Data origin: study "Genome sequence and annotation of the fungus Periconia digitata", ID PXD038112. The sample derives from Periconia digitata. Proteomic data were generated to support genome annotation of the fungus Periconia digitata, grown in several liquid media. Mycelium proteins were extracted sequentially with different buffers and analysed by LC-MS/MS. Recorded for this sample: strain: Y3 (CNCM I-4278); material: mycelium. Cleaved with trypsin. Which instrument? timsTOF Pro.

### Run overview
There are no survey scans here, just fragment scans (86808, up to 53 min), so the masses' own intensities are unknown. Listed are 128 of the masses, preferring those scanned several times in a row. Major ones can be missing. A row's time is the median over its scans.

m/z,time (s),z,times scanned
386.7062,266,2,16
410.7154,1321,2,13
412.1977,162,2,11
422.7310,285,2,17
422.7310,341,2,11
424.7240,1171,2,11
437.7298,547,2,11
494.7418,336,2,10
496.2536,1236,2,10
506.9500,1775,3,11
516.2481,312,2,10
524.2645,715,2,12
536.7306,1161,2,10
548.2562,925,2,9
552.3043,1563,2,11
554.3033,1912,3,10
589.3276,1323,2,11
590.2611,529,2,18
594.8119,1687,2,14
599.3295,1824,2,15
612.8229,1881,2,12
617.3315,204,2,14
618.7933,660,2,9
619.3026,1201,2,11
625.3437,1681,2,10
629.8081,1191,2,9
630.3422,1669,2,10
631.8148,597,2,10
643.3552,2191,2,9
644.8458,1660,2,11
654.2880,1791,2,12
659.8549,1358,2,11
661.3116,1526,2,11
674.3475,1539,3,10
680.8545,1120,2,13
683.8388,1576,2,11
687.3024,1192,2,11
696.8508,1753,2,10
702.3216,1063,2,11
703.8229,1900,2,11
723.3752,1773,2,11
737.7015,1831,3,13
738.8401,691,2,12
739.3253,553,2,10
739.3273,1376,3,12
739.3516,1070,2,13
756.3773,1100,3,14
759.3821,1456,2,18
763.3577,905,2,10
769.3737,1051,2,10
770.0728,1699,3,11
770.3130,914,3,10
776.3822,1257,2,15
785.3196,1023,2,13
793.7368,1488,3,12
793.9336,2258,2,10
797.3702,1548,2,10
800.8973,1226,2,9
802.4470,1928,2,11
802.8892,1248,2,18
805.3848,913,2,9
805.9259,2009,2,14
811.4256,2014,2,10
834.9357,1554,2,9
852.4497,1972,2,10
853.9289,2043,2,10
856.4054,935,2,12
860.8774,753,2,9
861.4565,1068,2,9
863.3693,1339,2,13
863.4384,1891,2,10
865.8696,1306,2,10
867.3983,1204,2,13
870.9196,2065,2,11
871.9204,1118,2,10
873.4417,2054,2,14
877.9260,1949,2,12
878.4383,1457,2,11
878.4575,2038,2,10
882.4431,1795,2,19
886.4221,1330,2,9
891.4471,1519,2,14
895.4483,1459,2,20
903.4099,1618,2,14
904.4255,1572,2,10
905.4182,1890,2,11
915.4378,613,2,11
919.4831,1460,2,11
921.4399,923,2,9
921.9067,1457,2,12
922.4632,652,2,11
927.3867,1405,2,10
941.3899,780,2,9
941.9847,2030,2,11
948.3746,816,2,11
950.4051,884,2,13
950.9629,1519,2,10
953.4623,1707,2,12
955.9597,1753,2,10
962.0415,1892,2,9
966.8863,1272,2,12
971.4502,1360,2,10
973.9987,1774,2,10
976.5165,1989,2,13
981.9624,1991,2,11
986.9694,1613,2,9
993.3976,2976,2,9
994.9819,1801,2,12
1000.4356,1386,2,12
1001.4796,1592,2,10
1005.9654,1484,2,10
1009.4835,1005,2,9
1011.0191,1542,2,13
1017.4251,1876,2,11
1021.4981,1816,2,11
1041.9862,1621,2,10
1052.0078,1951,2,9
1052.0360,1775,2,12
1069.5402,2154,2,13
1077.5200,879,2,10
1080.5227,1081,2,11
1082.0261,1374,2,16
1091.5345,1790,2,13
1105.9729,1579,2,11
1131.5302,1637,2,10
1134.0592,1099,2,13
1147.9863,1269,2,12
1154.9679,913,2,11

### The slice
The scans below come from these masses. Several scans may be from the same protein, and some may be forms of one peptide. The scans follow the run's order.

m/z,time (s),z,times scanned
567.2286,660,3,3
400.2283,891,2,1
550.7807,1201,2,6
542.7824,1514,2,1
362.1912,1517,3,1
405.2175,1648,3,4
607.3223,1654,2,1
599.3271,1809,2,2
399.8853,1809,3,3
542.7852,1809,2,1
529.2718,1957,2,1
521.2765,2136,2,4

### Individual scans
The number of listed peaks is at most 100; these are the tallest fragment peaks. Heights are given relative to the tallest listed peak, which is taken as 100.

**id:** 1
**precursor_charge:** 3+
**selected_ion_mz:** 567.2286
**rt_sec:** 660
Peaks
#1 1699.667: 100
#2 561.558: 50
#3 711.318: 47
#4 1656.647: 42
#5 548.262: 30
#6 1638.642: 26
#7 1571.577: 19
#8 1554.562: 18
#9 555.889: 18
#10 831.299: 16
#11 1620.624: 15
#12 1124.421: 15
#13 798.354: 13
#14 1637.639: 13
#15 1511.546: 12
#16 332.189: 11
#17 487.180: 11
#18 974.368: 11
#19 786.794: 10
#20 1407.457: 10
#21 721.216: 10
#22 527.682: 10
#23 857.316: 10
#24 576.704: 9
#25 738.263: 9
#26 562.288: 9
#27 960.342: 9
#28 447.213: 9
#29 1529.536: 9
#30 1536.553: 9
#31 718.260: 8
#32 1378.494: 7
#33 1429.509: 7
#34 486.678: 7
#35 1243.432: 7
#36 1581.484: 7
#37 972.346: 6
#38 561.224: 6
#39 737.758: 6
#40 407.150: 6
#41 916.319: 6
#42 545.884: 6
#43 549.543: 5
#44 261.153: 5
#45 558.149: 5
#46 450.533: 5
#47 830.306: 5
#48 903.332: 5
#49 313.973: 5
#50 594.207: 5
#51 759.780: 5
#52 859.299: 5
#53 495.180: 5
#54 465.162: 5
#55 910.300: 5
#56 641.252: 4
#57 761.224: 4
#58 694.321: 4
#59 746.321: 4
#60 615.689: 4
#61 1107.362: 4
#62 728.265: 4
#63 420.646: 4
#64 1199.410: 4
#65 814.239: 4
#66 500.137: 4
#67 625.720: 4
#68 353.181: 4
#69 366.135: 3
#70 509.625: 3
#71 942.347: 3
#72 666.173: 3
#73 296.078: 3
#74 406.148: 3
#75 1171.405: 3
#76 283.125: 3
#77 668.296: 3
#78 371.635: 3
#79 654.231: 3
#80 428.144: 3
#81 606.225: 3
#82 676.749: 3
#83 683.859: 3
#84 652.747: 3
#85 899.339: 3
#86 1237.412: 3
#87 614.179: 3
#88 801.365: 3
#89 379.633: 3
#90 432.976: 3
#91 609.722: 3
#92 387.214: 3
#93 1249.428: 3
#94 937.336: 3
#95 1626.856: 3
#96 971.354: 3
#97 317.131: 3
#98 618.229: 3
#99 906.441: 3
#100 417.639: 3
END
Annotated peaks: 261.153 -> y2 +NK, 332.189 -> y3 +A, 447.213 -> y4 +D, 548.262 -> y5 +T, 711.318 -> y6 +Y, 798.354 -> y7 +S, 1571.577 -> y14, 495.180 -> b9²⁺, 576.704 -> b10²⁺ +Y, 1554.562 -> y14-NH3, 618.229 -> b11-H2O²⁺, 1536.553 -> b14-NH3, 561.224 -> parent-H2O³⁺, 561.558 -> parent-NH3³⁺, 1699.667 -> parent
Sequence: KTGQVDGYSYTDANK and an iron(III) ion in place of three protons (+52.911 Da), position not fixed by the fragments
Certainty: highly likely

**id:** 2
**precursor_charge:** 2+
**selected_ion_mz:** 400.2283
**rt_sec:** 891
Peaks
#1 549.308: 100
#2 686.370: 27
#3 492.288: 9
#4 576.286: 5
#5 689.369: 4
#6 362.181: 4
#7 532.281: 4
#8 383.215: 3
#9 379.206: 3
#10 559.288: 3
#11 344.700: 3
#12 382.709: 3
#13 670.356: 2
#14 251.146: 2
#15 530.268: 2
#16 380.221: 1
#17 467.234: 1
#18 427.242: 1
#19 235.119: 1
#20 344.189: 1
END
Annotated peaks: 379.206 -> y3 +FGR, 492.288 -> y4 +L, 549.308 -> y5 +G, 686.370 -> y6 +H, 251.146 -> b2 +LH, 362.181 -> y3-NH3, 532.281 -> y5-NH3
Sequence: LHGLFGR
Certainty: almost certain

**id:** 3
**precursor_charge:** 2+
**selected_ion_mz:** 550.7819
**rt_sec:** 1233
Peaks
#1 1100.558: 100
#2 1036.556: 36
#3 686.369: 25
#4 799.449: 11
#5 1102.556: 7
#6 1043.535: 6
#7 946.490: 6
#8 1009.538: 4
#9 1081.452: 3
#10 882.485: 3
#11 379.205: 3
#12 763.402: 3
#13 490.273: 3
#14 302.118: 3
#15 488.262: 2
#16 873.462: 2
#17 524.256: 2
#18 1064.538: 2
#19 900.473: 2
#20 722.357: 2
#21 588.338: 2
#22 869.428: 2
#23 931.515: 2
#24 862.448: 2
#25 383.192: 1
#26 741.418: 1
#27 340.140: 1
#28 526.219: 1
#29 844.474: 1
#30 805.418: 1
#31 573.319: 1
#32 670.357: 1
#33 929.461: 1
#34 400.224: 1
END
Annotated peaks: 379.205 -> y3 +FGR, 686.369 -> y6 +HGL, 799.449 -> y7 +L, 400.224 -> y7²⁺, 946.490 -> y8 +M[Oxidation], 1043.535 -> y9 +P, 302.118 -> b3 +GPM[Oxidation], 722.357 -> b7, 869.428 -> b8 +F, 882.485 -> y8-CH4SO, 929.461 -> y8-NH3, 862.448 -> b9-CH4SO, 1100.558 -> parent
Sequence: GPM[Oxidation]LHGLFGR
Certainty: almost certain

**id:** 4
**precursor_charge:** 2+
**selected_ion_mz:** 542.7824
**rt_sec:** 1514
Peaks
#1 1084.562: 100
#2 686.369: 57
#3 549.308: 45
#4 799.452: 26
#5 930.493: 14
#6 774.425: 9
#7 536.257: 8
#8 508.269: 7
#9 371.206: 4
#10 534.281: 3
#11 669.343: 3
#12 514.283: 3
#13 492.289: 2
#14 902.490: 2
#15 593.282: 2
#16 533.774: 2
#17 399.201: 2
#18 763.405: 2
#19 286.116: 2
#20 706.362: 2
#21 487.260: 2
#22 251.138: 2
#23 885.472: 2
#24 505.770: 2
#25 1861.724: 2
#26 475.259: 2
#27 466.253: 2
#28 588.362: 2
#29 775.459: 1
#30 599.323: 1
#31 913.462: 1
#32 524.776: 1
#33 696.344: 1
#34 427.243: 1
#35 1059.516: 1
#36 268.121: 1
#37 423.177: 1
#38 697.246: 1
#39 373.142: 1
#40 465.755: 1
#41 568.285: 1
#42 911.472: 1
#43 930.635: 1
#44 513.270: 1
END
Against scan 3, this peptide measures about 16.00 Da lighter. Recurring here: that scan's y6 and y7. Moved by the same mass: that scan's b3 to 286.116, b7 to 706.362, y8 to 930.493.
Annotated peaks: 492.289 -> y4, 549.308 -> y5 +G, 686.369 -> y6 +H, 799.452 -> y7 +L, 930.493 -> y8 +M, 465.755 -> y8²⁺, 514.283 -> y9²⁺ +P, 286.116 -> b3 +GPM, 399.201 -> b4 +L, 536.257 -> b5 +H, 593.282 -> b6 +G, 706.362 -> b7 +L, 475.259 -> y4-NH3, 669.343 -> y6-NH3, 913.462 -> y8-NH3, 505.770 -> y9-NH3²⁺, 371.206 -> a4, 508.269 -> a5, 533.774 -> parent-H2O²⁺, 534.281 -> parent-NH3²⁺, 1084.562 -> parent
Sequence: GPMLHGLFGR
Certainty: almost certain

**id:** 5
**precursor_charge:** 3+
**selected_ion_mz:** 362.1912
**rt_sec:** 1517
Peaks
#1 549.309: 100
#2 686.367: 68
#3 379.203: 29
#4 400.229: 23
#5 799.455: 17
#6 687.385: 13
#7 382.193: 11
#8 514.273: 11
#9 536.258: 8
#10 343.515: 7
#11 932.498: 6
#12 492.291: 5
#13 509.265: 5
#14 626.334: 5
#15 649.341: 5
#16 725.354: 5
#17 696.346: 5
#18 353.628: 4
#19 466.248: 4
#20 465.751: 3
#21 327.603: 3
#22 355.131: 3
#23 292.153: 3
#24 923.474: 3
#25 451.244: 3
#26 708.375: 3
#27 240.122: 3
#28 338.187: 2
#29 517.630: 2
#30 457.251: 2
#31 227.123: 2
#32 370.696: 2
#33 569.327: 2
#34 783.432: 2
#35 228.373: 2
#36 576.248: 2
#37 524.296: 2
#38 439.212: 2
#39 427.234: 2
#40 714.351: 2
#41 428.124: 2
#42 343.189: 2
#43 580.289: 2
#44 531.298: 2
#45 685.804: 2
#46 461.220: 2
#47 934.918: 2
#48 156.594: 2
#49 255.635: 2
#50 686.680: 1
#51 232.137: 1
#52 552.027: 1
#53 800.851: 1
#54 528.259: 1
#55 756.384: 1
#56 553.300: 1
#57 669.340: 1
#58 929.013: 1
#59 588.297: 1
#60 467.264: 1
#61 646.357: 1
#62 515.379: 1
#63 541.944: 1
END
Same neutral mass as scan 4, in a different charge state and at about the same time. Shared peaks include that scan's b5, y4, y5, y6, y7, y8²⁺ and y9²⁺.
Annotated peaks: 232.137 -> y2 +GR, 379.203 -> y3 +F, 492.291 -> y4 +L, 549.309 -> y5 +G, 686.367 -> y6 +H, 799.455 -> y7 +L, 400.229 -> y7²⁺, 465.751 -> y8²⁺ +M, 514.273 -> y9²⁺ +P, 536.258 -> b5, 669.340 -> y6-NH3, 649.341 -> internal-PMLHGL, 466.248 -> y8²⁺ 13C
Sequence: GPMLHGLFGR
Certainty: almost certain

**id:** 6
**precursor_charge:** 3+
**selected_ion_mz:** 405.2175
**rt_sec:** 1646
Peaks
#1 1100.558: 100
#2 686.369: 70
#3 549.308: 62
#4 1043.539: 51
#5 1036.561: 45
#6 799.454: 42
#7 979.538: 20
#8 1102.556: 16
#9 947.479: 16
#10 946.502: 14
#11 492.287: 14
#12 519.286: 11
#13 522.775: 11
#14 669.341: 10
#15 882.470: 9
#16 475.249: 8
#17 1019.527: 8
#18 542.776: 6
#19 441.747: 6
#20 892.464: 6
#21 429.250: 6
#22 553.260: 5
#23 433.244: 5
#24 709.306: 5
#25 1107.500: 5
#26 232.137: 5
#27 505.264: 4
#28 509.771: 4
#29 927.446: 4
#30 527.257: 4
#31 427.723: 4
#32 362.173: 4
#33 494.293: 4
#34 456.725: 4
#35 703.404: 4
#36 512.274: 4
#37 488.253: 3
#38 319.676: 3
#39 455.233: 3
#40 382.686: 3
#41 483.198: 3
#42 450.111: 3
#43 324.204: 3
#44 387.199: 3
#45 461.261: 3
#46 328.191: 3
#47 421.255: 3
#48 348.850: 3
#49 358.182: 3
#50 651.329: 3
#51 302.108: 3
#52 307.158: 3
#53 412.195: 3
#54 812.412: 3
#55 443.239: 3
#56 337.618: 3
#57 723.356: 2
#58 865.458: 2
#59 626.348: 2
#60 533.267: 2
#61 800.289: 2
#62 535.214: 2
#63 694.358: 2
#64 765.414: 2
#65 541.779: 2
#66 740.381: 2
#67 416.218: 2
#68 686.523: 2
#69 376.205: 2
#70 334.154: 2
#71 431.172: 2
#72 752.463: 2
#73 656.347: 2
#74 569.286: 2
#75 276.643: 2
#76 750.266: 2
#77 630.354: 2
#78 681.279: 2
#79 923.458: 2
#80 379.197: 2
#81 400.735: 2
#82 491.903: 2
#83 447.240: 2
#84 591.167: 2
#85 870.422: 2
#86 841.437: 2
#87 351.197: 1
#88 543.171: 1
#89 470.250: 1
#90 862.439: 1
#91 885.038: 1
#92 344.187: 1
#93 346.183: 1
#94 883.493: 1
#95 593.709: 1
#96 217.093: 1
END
Relative to scan 3, the neutral mass is about 113.08 Da heavier. The peaks in common include scan 3's y6, y7, y8 and y9. Moved by the same mass: scan 3's y3 to 492.287 (y4 here).
Annotated peaks: 232.137 -> y2 +GR, 492.287 -> y4 +LF, 549.308 -> y5 +G, 686.369 -> y6 +H, 799.454 -> y7 +L, 946.502 -> y8 +M[Oxidation], 1043.539 -> y9 +P, 1100.558 -> y10 +G, 362.173 -> y3-NH3, 669.341 -> y6-NH3, 979.538 -> y9-CH4SO, 1036.561 -> y10-CH4SO, 421.255 -> internal-LHGL
Sequence: IGPM[Oxidation]LHGLFGR
Certainty: almost certain

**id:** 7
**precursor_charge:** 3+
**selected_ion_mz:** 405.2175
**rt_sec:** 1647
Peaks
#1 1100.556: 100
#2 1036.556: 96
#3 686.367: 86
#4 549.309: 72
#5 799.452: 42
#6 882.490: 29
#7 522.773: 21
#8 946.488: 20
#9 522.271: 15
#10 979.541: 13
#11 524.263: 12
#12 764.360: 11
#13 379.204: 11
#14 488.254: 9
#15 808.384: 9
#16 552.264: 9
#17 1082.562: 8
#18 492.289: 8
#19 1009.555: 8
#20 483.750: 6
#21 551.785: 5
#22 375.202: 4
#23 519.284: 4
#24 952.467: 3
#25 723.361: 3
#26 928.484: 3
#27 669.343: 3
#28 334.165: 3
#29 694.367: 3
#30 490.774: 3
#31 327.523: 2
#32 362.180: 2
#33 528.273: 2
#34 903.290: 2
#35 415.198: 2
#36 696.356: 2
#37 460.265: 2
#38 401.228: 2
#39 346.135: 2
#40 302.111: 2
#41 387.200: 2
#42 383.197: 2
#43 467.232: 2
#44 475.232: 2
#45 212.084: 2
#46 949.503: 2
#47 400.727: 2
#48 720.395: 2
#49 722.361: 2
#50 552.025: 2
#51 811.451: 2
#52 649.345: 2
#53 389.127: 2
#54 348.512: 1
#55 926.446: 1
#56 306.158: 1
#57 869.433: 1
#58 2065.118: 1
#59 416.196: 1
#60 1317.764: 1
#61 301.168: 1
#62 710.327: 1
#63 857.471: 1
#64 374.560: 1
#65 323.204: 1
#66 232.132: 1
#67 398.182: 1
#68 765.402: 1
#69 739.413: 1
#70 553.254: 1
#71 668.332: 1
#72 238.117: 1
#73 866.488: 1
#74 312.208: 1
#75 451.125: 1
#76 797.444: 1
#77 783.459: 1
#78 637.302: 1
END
Same precursor as scan 6 and at about the same time. Shared peaks include that scan's y4, y5, y6, y7, y8 and y10.
Annotated peaks: 379.204 -> y3 +FGR, 492.289 -> y4 +L, 549.309 -> y5 +G, 686.367 -> y6 +H, 799.452 -> y7 +L, 946.488 -> y8 +M[Oxidation], 522.271 -> y9²⁺ +P, 1100.556 -> y10 +G, 415.198 -> b4, 722.361 -> b7 +LHG, 362.180 -> y3-NH3, 669.343 -> y6-NH3, 882.490 -> y8-CH4SO, 979.541 -> y9-CH4SO, 1036.556 -> y10-CH4SO, 387.200 -> a4, 694.367 -> a7, 375.202 -> internal-GLFG, 398.182 -> internal-M[Oxidation]LH
Sequence: IGPM[Oxidation]LHGLFGR
Certainty: almost certain

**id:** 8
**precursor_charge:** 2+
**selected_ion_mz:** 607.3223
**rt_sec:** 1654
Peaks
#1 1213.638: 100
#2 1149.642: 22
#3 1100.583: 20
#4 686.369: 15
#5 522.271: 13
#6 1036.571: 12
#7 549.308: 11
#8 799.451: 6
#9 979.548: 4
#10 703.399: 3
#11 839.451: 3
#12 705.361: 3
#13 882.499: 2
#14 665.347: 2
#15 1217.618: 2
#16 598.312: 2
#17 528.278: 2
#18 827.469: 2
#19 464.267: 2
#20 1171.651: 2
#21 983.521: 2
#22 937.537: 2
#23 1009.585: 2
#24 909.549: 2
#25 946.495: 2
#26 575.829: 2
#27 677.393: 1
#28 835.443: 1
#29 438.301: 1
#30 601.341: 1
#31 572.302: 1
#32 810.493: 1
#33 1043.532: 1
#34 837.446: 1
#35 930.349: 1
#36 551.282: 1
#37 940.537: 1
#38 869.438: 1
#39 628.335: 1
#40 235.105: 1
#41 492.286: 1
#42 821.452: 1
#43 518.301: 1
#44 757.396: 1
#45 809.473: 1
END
The same neutral mass as scan 6, in a different charge state and at about the same time. Shared peaks include scan 6's y4, y5, y6, y7, y8 and y9.
Annotated peaks: 492.286 -> y4, 549.308 -> y5 +G, 686.369 -> y6 +H, 799.451 -> y7 +L, 946.495 -> y8 +M[Oxidation], 1043.532 -> y9 +P, 522.271 -> y9²⁺, 1100.583 -> y10 +G, 528.278 -> b5, 665.347 -> b6 +H, 835.443 -> b8 +GL, 601.341 -> b6-CH4SO, 598.312 -> parent-H2O²⁺, 1213.638 -> parent
Sequence: IGPM[Oxidation]LHGLFGR
Certainty: almost certain

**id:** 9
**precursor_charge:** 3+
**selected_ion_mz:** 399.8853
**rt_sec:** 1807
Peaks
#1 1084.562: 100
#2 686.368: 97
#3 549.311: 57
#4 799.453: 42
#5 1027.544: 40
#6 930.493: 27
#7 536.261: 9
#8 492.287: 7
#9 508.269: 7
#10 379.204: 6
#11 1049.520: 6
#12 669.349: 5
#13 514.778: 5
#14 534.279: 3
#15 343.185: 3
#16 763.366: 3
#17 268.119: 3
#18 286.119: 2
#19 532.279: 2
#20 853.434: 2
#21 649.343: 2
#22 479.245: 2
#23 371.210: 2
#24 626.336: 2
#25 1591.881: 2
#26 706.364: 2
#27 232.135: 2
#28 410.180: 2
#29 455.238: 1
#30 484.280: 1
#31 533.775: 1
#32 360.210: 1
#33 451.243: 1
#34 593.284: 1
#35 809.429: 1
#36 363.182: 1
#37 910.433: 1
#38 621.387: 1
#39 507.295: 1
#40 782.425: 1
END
Compared with scan 8, the neutral mass is about 16.00 Da lighter. Shared peaks include scan 8's y4, y5, y6 and y7. Shifted by that mass: that scan's b6 to 649.343, y8 to 930.493, y9 to 1027.544.
Annotated peaks: 232.135 -> y2 +GR, 379.204 -> y3 +F, 492.287 -> y4 +L, 549.311 -> y5 +G, 686.368 -> y6 +H, 799.453 -> y7 +L, 930.493 -> y8 +M, 1027.544 -> y9 +P, 343.185 -> y9³⁺, 1084.562 -> y10 +G, 649.343 -> b6, 706.364 -> b7 +G, 532.279 -> y5-NH3, 669.349 -> y6-NH3, 782.425 -> y7-NH3, 534.279 -> y10-NH3²⁺, 286.119 -> internal-GPM, 455.238 -> internal-HGLF, 536.261 -> internal-PMLHG
Sequence: IGPMLHGLFGR
Certainty: almost certain

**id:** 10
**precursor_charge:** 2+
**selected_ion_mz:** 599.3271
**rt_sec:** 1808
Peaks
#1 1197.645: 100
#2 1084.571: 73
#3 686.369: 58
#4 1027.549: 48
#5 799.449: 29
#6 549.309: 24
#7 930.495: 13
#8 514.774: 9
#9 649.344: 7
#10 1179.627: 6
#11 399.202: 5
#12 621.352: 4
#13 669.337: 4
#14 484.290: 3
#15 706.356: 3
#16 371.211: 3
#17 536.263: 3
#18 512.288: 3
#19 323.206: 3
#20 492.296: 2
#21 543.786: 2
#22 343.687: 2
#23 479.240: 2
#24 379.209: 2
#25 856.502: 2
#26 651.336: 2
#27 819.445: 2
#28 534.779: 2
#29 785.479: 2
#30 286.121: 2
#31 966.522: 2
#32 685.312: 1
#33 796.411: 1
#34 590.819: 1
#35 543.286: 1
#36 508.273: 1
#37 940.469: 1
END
The same neutral mass as scan 9, in a different charge state and at about the same time. Shared peaks include scan 9's y3, y4, y5, y6, y7, y8, y9 and y10.
Annotated peaks: 379.209 -> y3 +FGR, 492.296 -> y4 +L, 549.309 -> y5 +G, 686.369 -> y6 +H, 343.687 -> y6²⁺, 799.449 -> y7 +L, 930.495 -> y8 +M, 1027.549 -> y9 +P, 1084.571 -> y10 +G, 399.202 -> b4, 512.288 -> b5 +L, 649.344 -> b6 +H, 706.356 -> b7 +G, 819.445 -> b8 +L, 966.522 -> b9 +F, 669.337 -> y6-NH3, 371.211 -> a4, 484.290 -> a5, 621.352 -> a6, 590.819 -> parent-NH3²⁺, 1197.645 -> parent, 286.121 -> internal-GPM, 479.240 -> internal-PMLH, 536.263 -> internal-PMLHG
Sequence: IGPMLHGLFGR
Certainty: almost certain

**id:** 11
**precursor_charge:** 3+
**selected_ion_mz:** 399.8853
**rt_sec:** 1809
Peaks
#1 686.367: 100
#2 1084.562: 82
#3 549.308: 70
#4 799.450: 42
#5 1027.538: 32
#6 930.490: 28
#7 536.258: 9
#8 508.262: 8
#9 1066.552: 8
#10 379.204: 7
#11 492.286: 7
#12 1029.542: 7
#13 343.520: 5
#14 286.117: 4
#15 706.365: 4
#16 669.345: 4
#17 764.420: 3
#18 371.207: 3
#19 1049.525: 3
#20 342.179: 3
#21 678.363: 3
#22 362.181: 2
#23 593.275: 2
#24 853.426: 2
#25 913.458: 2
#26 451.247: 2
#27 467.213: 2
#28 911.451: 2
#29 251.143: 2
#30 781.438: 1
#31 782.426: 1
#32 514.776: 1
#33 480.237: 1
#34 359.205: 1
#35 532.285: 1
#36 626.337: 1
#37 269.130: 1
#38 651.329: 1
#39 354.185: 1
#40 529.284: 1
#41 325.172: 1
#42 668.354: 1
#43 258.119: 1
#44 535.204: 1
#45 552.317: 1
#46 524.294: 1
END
The same precursor as scan 9 and at about the same time. Recurring here: scan 9's y3, y4, y5, y6, y7, y8, y9 and y10.
Annotated peaks: 379.204 -> y3 +FGR, 492.286 -> y4 +L, 549.308 -> y5 +G, 686.367 -> y6 +H, 799.450 -> y7 +L, 930.490 -> y8 +M, 1027.538 -> y9 +P, 1084.562 -> y10 +G, 325.172 -> b6²⁺, 706.365 -> b7 +G, 362.181 -> y3-NH3, 532.285 -> y5-NH3, 669.345 -> y6-NH3, 782.426 -> y7-NH3, 913.458 -> y8-NH3, 286.117 -> internal-GPM, 342.179 -> internal-PML, 536.258 -> internal-PMLHG
Sequence: IGPMLHGLFGR
Certainty: almost certain

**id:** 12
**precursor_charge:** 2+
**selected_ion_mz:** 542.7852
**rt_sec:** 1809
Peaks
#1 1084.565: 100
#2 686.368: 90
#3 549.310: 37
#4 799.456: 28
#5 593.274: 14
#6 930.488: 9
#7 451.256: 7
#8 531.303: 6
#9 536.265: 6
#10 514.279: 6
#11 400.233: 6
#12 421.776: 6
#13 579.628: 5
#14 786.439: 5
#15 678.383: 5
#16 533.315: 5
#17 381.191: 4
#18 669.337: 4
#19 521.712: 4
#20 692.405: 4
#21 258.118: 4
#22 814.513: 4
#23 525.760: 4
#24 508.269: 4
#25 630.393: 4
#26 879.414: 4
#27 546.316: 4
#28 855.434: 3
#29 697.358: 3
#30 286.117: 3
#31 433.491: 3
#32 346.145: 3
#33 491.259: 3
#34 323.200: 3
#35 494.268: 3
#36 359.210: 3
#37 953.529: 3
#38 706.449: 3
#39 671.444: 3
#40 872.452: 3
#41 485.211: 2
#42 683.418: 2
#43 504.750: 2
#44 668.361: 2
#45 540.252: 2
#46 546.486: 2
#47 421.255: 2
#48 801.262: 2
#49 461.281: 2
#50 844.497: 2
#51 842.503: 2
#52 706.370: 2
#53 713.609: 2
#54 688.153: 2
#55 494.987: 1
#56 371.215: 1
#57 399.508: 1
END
The same neutral mass as scan 5, in a different charge state, but 5 min later. Recurring here: that scan's b5, y5, y6, y7, y7²⁺ and y9²⁺.
Annotated peaks: 549.310 -> y5, 686.368 -> y6 +H, 799.456 -> y7 +L, 400.233 -> y7²⁺, 930.488 -> y8 +M, 514.279 -> y9²⁺ +P, 286.117 -> b3 +GPM, 536.265 -> b5 +LH, 706.370 -> b7 +GL, 669.337 -> y6-NH3, 381.191 -> b4-H2O, 508.269 -> a5, 1084.565 -> parent, 421.255 -> internal-LHGL
Sequence: GPMLHGLFGR
Certainty: almost certain

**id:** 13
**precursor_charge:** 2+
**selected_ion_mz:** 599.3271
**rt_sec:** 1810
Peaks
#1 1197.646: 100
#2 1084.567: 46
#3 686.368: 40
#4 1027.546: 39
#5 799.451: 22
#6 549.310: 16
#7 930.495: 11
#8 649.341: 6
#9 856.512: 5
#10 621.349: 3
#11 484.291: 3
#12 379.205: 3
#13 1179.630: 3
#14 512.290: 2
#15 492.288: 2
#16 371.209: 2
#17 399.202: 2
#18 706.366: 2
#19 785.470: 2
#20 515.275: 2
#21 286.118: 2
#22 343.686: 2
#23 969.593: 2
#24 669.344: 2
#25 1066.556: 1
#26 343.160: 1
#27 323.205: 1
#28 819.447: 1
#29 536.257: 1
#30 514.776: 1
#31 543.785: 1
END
Same precursor as scan 10 and at about the same time. Shared peaks include that scan's y4, y5, y6, y6²⁺, y7, y8, y9 and y10.
Annotated peaks: 379.205 -> y3 +FGR, 492.288 -> y4 +L, 549.310 -> y5 +G, 686.368 -> y6 +H, 343.686 -> y6²⁺, 799.451 -> y7 +L, 930.495 -> y8 +M, 1027.546 -> y9 +P, 1084.567 -> y10 +G, 399.202 -> b4, 512.290 -> b5 +L, 649.341 -> b6 +H, 706.366 -> b7 +G, 819.447 -> b8 +L, 669.344 -> y6-NH3, 371.209 -> a4, 484.291 -> a5, 621.349 -> a6, 1197.646 -> parent, 286.118 -> internal-GPM, 536.257 -> internal-PMLHG
Sequence: IGPMLHGLFGR
Certainty: almost certain
Likely co-fragmented peptide: NDIAVPESILK [z=2] - 343.160 -> b3, 785.470 -> y7, 856.512 -> y8, 969.593 -> y9

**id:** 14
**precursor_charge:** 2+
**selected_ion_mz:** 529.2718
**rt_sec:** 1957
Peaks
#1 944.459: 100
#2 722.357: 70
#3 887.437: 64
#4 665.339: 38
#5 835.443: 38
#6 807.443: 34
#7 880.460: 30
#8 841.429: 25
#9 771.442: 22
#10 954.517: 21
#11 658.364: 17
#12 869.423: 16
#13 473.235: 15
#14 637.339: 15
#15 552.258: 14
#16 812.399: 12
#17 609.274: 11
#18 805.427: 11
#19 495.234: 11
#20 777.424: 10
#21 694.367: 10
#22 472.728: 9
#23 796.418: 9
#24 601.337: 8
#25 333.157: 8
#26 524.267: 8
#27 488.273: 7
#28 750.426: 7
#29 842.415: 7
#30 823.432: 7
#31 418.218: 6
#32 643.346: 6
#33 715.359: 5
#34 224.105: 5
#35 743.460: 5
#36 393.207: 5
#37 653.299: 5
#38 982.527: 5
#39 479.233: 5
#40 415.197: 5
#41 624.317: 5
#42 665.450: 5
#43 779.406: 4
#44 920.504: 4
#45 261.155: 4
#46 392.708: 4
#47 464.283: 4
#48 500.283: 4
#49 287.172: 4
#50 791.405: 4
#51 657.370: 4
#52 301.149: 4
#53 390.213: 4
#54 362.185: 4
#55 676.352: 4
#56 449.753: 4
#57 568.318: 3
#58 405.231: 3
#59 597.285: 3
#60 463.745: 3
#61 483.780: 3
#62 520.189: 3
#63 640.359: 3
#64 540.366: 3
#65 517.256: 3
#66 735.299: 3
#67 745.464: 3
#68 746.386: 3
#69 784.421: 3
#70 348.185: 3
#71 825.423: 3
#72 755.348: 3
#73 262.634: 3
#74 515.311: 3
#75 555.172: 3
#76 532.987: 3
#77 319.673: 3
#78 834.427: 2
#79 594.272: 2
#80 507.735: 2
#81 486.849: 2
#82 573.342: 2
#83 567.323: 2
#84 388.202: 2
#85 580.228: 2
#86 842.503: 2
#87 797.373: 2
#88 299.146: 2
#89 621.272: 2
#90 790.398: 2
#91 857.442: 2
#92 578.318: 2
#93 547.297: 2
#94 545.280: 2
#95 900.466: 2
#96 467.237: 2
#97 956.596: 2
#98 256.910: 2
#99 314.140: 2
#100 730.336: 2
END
Against scan 8, the neutral mass is about 156.10 Da lighter. The peaks in common include that scan's b6 and b8. Shifted by that mass: scan 8's y5 to 393.207 (y4 here), y7 to 643.346 (y6 here), y8 to 790.398 (y7 here), y9 to 887.437 (y8 here).
Annotated peaks: 393.207 -> y4, 643.346 -> y6 +LH, 790.398 -> y7 +M[Oxidation], 887.437 -> y8 +P, 944.459 -> y9 +G, 472.728 -> y9²⁺, 415.197 -> b4, 665.339 -> b6 +LH, 722.357 -> b7 +G, 835.443 -> b8 +L, 418.218 -> b8²⁺, 982.527 -> b9 +F, 880.460 -> y9-CH4SO, 464.283 -> b5-CH4SO, 601.337 -> b6-CH4SO, 658.364 -> b7-CH4SO, 771.442 -> b8-CH4SO, 637.339 -> a6, 694.367 -> a7, 807.443 -> a8, 954.517 -> a9, 495.234 -> internal-PM[Oxidation]LH, 552.258 -> internal-PM[Oxidation]LHG
Sequence: IGPM[Oxidation]LHGLFG
Certainty: highly likely
Close rivals: IGPM[Oxidation]HLGLFG, less likely
The peaks leave doubt about the order of one residue pair.

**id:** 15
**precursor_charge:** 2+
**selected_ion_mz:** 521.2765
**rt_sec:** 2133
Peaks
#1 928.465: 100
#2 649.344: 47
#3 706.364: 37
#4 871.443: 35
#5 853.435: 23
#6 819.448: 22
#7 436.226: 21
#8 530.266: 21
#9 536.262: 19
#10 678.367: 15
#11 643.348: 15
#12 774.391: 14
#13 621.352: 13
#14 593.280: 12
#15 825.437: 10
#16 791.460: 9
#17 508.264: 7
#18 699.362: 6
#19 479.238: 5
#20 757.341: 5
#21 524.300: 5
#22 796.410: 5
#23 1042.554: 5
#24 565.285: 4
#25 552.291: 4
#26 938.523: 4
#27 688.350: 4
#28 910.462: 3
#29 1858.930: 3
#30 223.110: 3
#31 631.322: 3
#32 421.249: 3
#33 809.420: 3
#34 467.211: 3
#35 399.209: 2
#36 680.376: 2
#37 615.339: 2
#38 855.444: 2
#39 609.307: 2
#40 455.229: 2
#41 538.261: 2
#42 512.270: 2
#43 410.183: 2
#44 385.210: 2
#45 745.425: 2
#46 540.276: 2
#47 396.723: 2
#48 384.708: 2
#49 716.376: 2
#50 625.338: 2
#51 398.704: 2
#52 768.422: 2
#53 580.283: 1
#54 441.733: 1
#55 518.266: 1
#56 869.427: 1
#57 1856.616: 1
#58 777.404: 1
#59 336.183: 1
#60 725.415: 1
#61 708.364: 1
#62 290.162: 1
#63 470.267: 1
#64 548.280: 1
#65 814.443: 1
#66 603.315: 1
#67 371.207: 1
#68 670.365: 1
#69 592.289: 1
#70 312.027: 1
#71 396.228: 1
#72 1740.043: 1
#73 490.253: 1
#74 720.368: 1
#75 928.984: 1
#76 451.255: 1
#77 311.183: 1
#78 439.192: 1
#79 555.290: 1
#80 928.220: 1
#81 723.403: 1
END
Relative to scan 14, the neutral mass is about 15.99 Da lighter. Recurring here: that scan's y6. Shifted by that mass: scan 14's b6 to 649.344, b7 to 706.364, b8 to 819.448, y7 to 774.391, y8 to 871.443.
Annotated peaks: 530.266 -> y5, 643.348 -> y6 +L, 774.391 -> y7 +M, 871.443 -> y8 +P, 436.226 -> y8²⁺, 928.465 -> y9 +G, 649.344 -> b6, 706.364 -> b7 +G, 819.448 -> b8 +L, 688.350 -> b7-H2O, 621.352 -> a6, 678.367 -> a7, 512.270 -> parent-H2O²⁺, 479.238 -> internal-PMLH, 536.262 -> internal-PMLHG
Sequence: IGPMLHGLFG
Certainty: almost certain

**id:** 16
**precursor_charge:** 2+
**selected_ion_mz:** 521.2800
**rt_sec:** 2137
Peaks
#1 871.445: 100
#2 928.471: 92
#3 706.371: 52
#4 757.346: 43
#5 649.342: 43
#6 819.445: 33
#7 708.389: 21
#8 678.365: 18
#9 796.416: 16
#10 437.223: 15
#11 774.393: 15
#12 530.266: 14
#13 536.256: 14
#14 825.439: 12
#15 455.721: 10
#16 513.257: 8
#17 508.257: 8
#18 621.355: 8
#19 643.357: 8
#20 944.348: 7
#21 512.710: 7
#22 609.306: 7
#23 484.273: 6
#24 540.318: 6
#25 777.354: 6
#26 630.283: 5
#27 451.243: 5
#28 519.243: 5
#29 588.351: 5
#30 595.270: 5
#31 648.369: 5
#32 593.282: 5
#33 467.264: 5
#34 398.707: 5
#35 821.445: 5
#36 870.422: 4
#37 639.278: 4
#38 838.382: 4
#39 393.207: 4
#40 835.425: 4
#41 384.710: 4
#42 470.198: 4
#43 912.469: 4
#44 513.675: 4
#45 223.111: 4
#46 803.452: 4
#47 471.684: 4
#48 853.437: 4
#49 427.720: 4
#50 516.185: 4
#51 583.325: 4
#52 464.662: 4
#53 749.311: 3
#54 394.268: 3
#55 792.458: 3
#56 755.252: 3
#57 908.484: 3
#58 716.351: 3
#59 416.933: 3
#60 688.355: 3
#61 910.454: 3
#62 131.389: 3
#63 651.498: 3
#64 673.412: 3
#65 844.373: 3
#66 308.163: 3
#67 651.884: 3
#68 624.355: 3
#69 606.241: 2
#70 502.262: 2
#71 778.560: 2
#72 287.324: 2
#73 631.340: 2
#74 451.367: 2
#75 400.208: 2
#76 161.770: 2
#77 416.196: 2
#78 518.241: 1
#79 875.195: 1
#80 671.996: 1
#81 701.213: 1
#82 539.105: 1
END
The same precursor as scan 15 and at about the same time. The peaks in common include scan 15's b6, b7, b8, y5, y6, y7, y8 and y9.
Annotated peaks: 223.111 -> y2 +FG, 393.207 -> y4 +GL, 530.266 -> y5 +H, 643.357 -> y6 +L, 774.393 -> y7 +M, 871.445 -> y8 +P, 928.471 -> y9 +G, 649.342 -> b6, 706.371 -> b7 +G, 819.445 -> b8 +L, 631.340 -> b6-H2O, 688.355 -> b7-H2O, 621.355 -> a6
Sequence: IGPMLHGLFG
Certainty: almost certain

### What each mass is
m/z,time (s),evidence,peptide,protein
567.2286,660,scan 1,KTGQVDGYSYTDANK + an iron(III) ion in place of three protons (+52.911 Da) (site open),Cytochrome c (A0A9W4UR09)
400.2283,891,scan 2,LHGLFGR,Cytochrome c (A0A9W4UR09)
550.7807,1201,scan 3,GPM[Oxidation]LHGLFGR,Cytochrome c (A0A9W4UR09)
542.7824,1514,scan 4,GPMLHGLFGR,Cytochrome c (A0A9W4UR09)
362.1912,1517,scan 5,GPMLHGLFGR,Cytochrome c (A0A9W4UR09)
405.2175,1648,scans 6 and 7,IGPM[Oxidation]LHGLFGR,Cytochrome c (A0A9W4UR09)
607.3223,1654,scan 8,IGPM[Oxidation]LHGLFGR,Cytochrome c (A0A9W4UR09)
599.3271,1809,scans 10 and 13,IGPMLHGLFGR,Cytochrome c (A0A9W4UR09)
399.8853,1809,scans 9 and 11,IGPMLHGLFGR,Cytochrome c (A0A9W4UR09)
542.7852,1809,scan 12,GPMLHGLFGR,Cytochrome c (A0A9W4UR09)
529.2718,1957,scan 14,IGPM[Oxidation]LHGLFG,Cytochrome c (A0A9W4UR09)
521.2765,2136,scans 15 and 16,IGPMLHGLFG,Cytochrome c (A0A9W4UR09)

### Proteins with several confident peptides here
- Scans 1, 2, 3, 4, 5, 6, 7, 8, 9, 10, 11, 12, 13, 14, 15 and 16: 5 peptides of Cytochrome c (PDIGIT_LOCUS12713, A0A9W4UR09). These scans cover residues 81-106 of its 156 residues.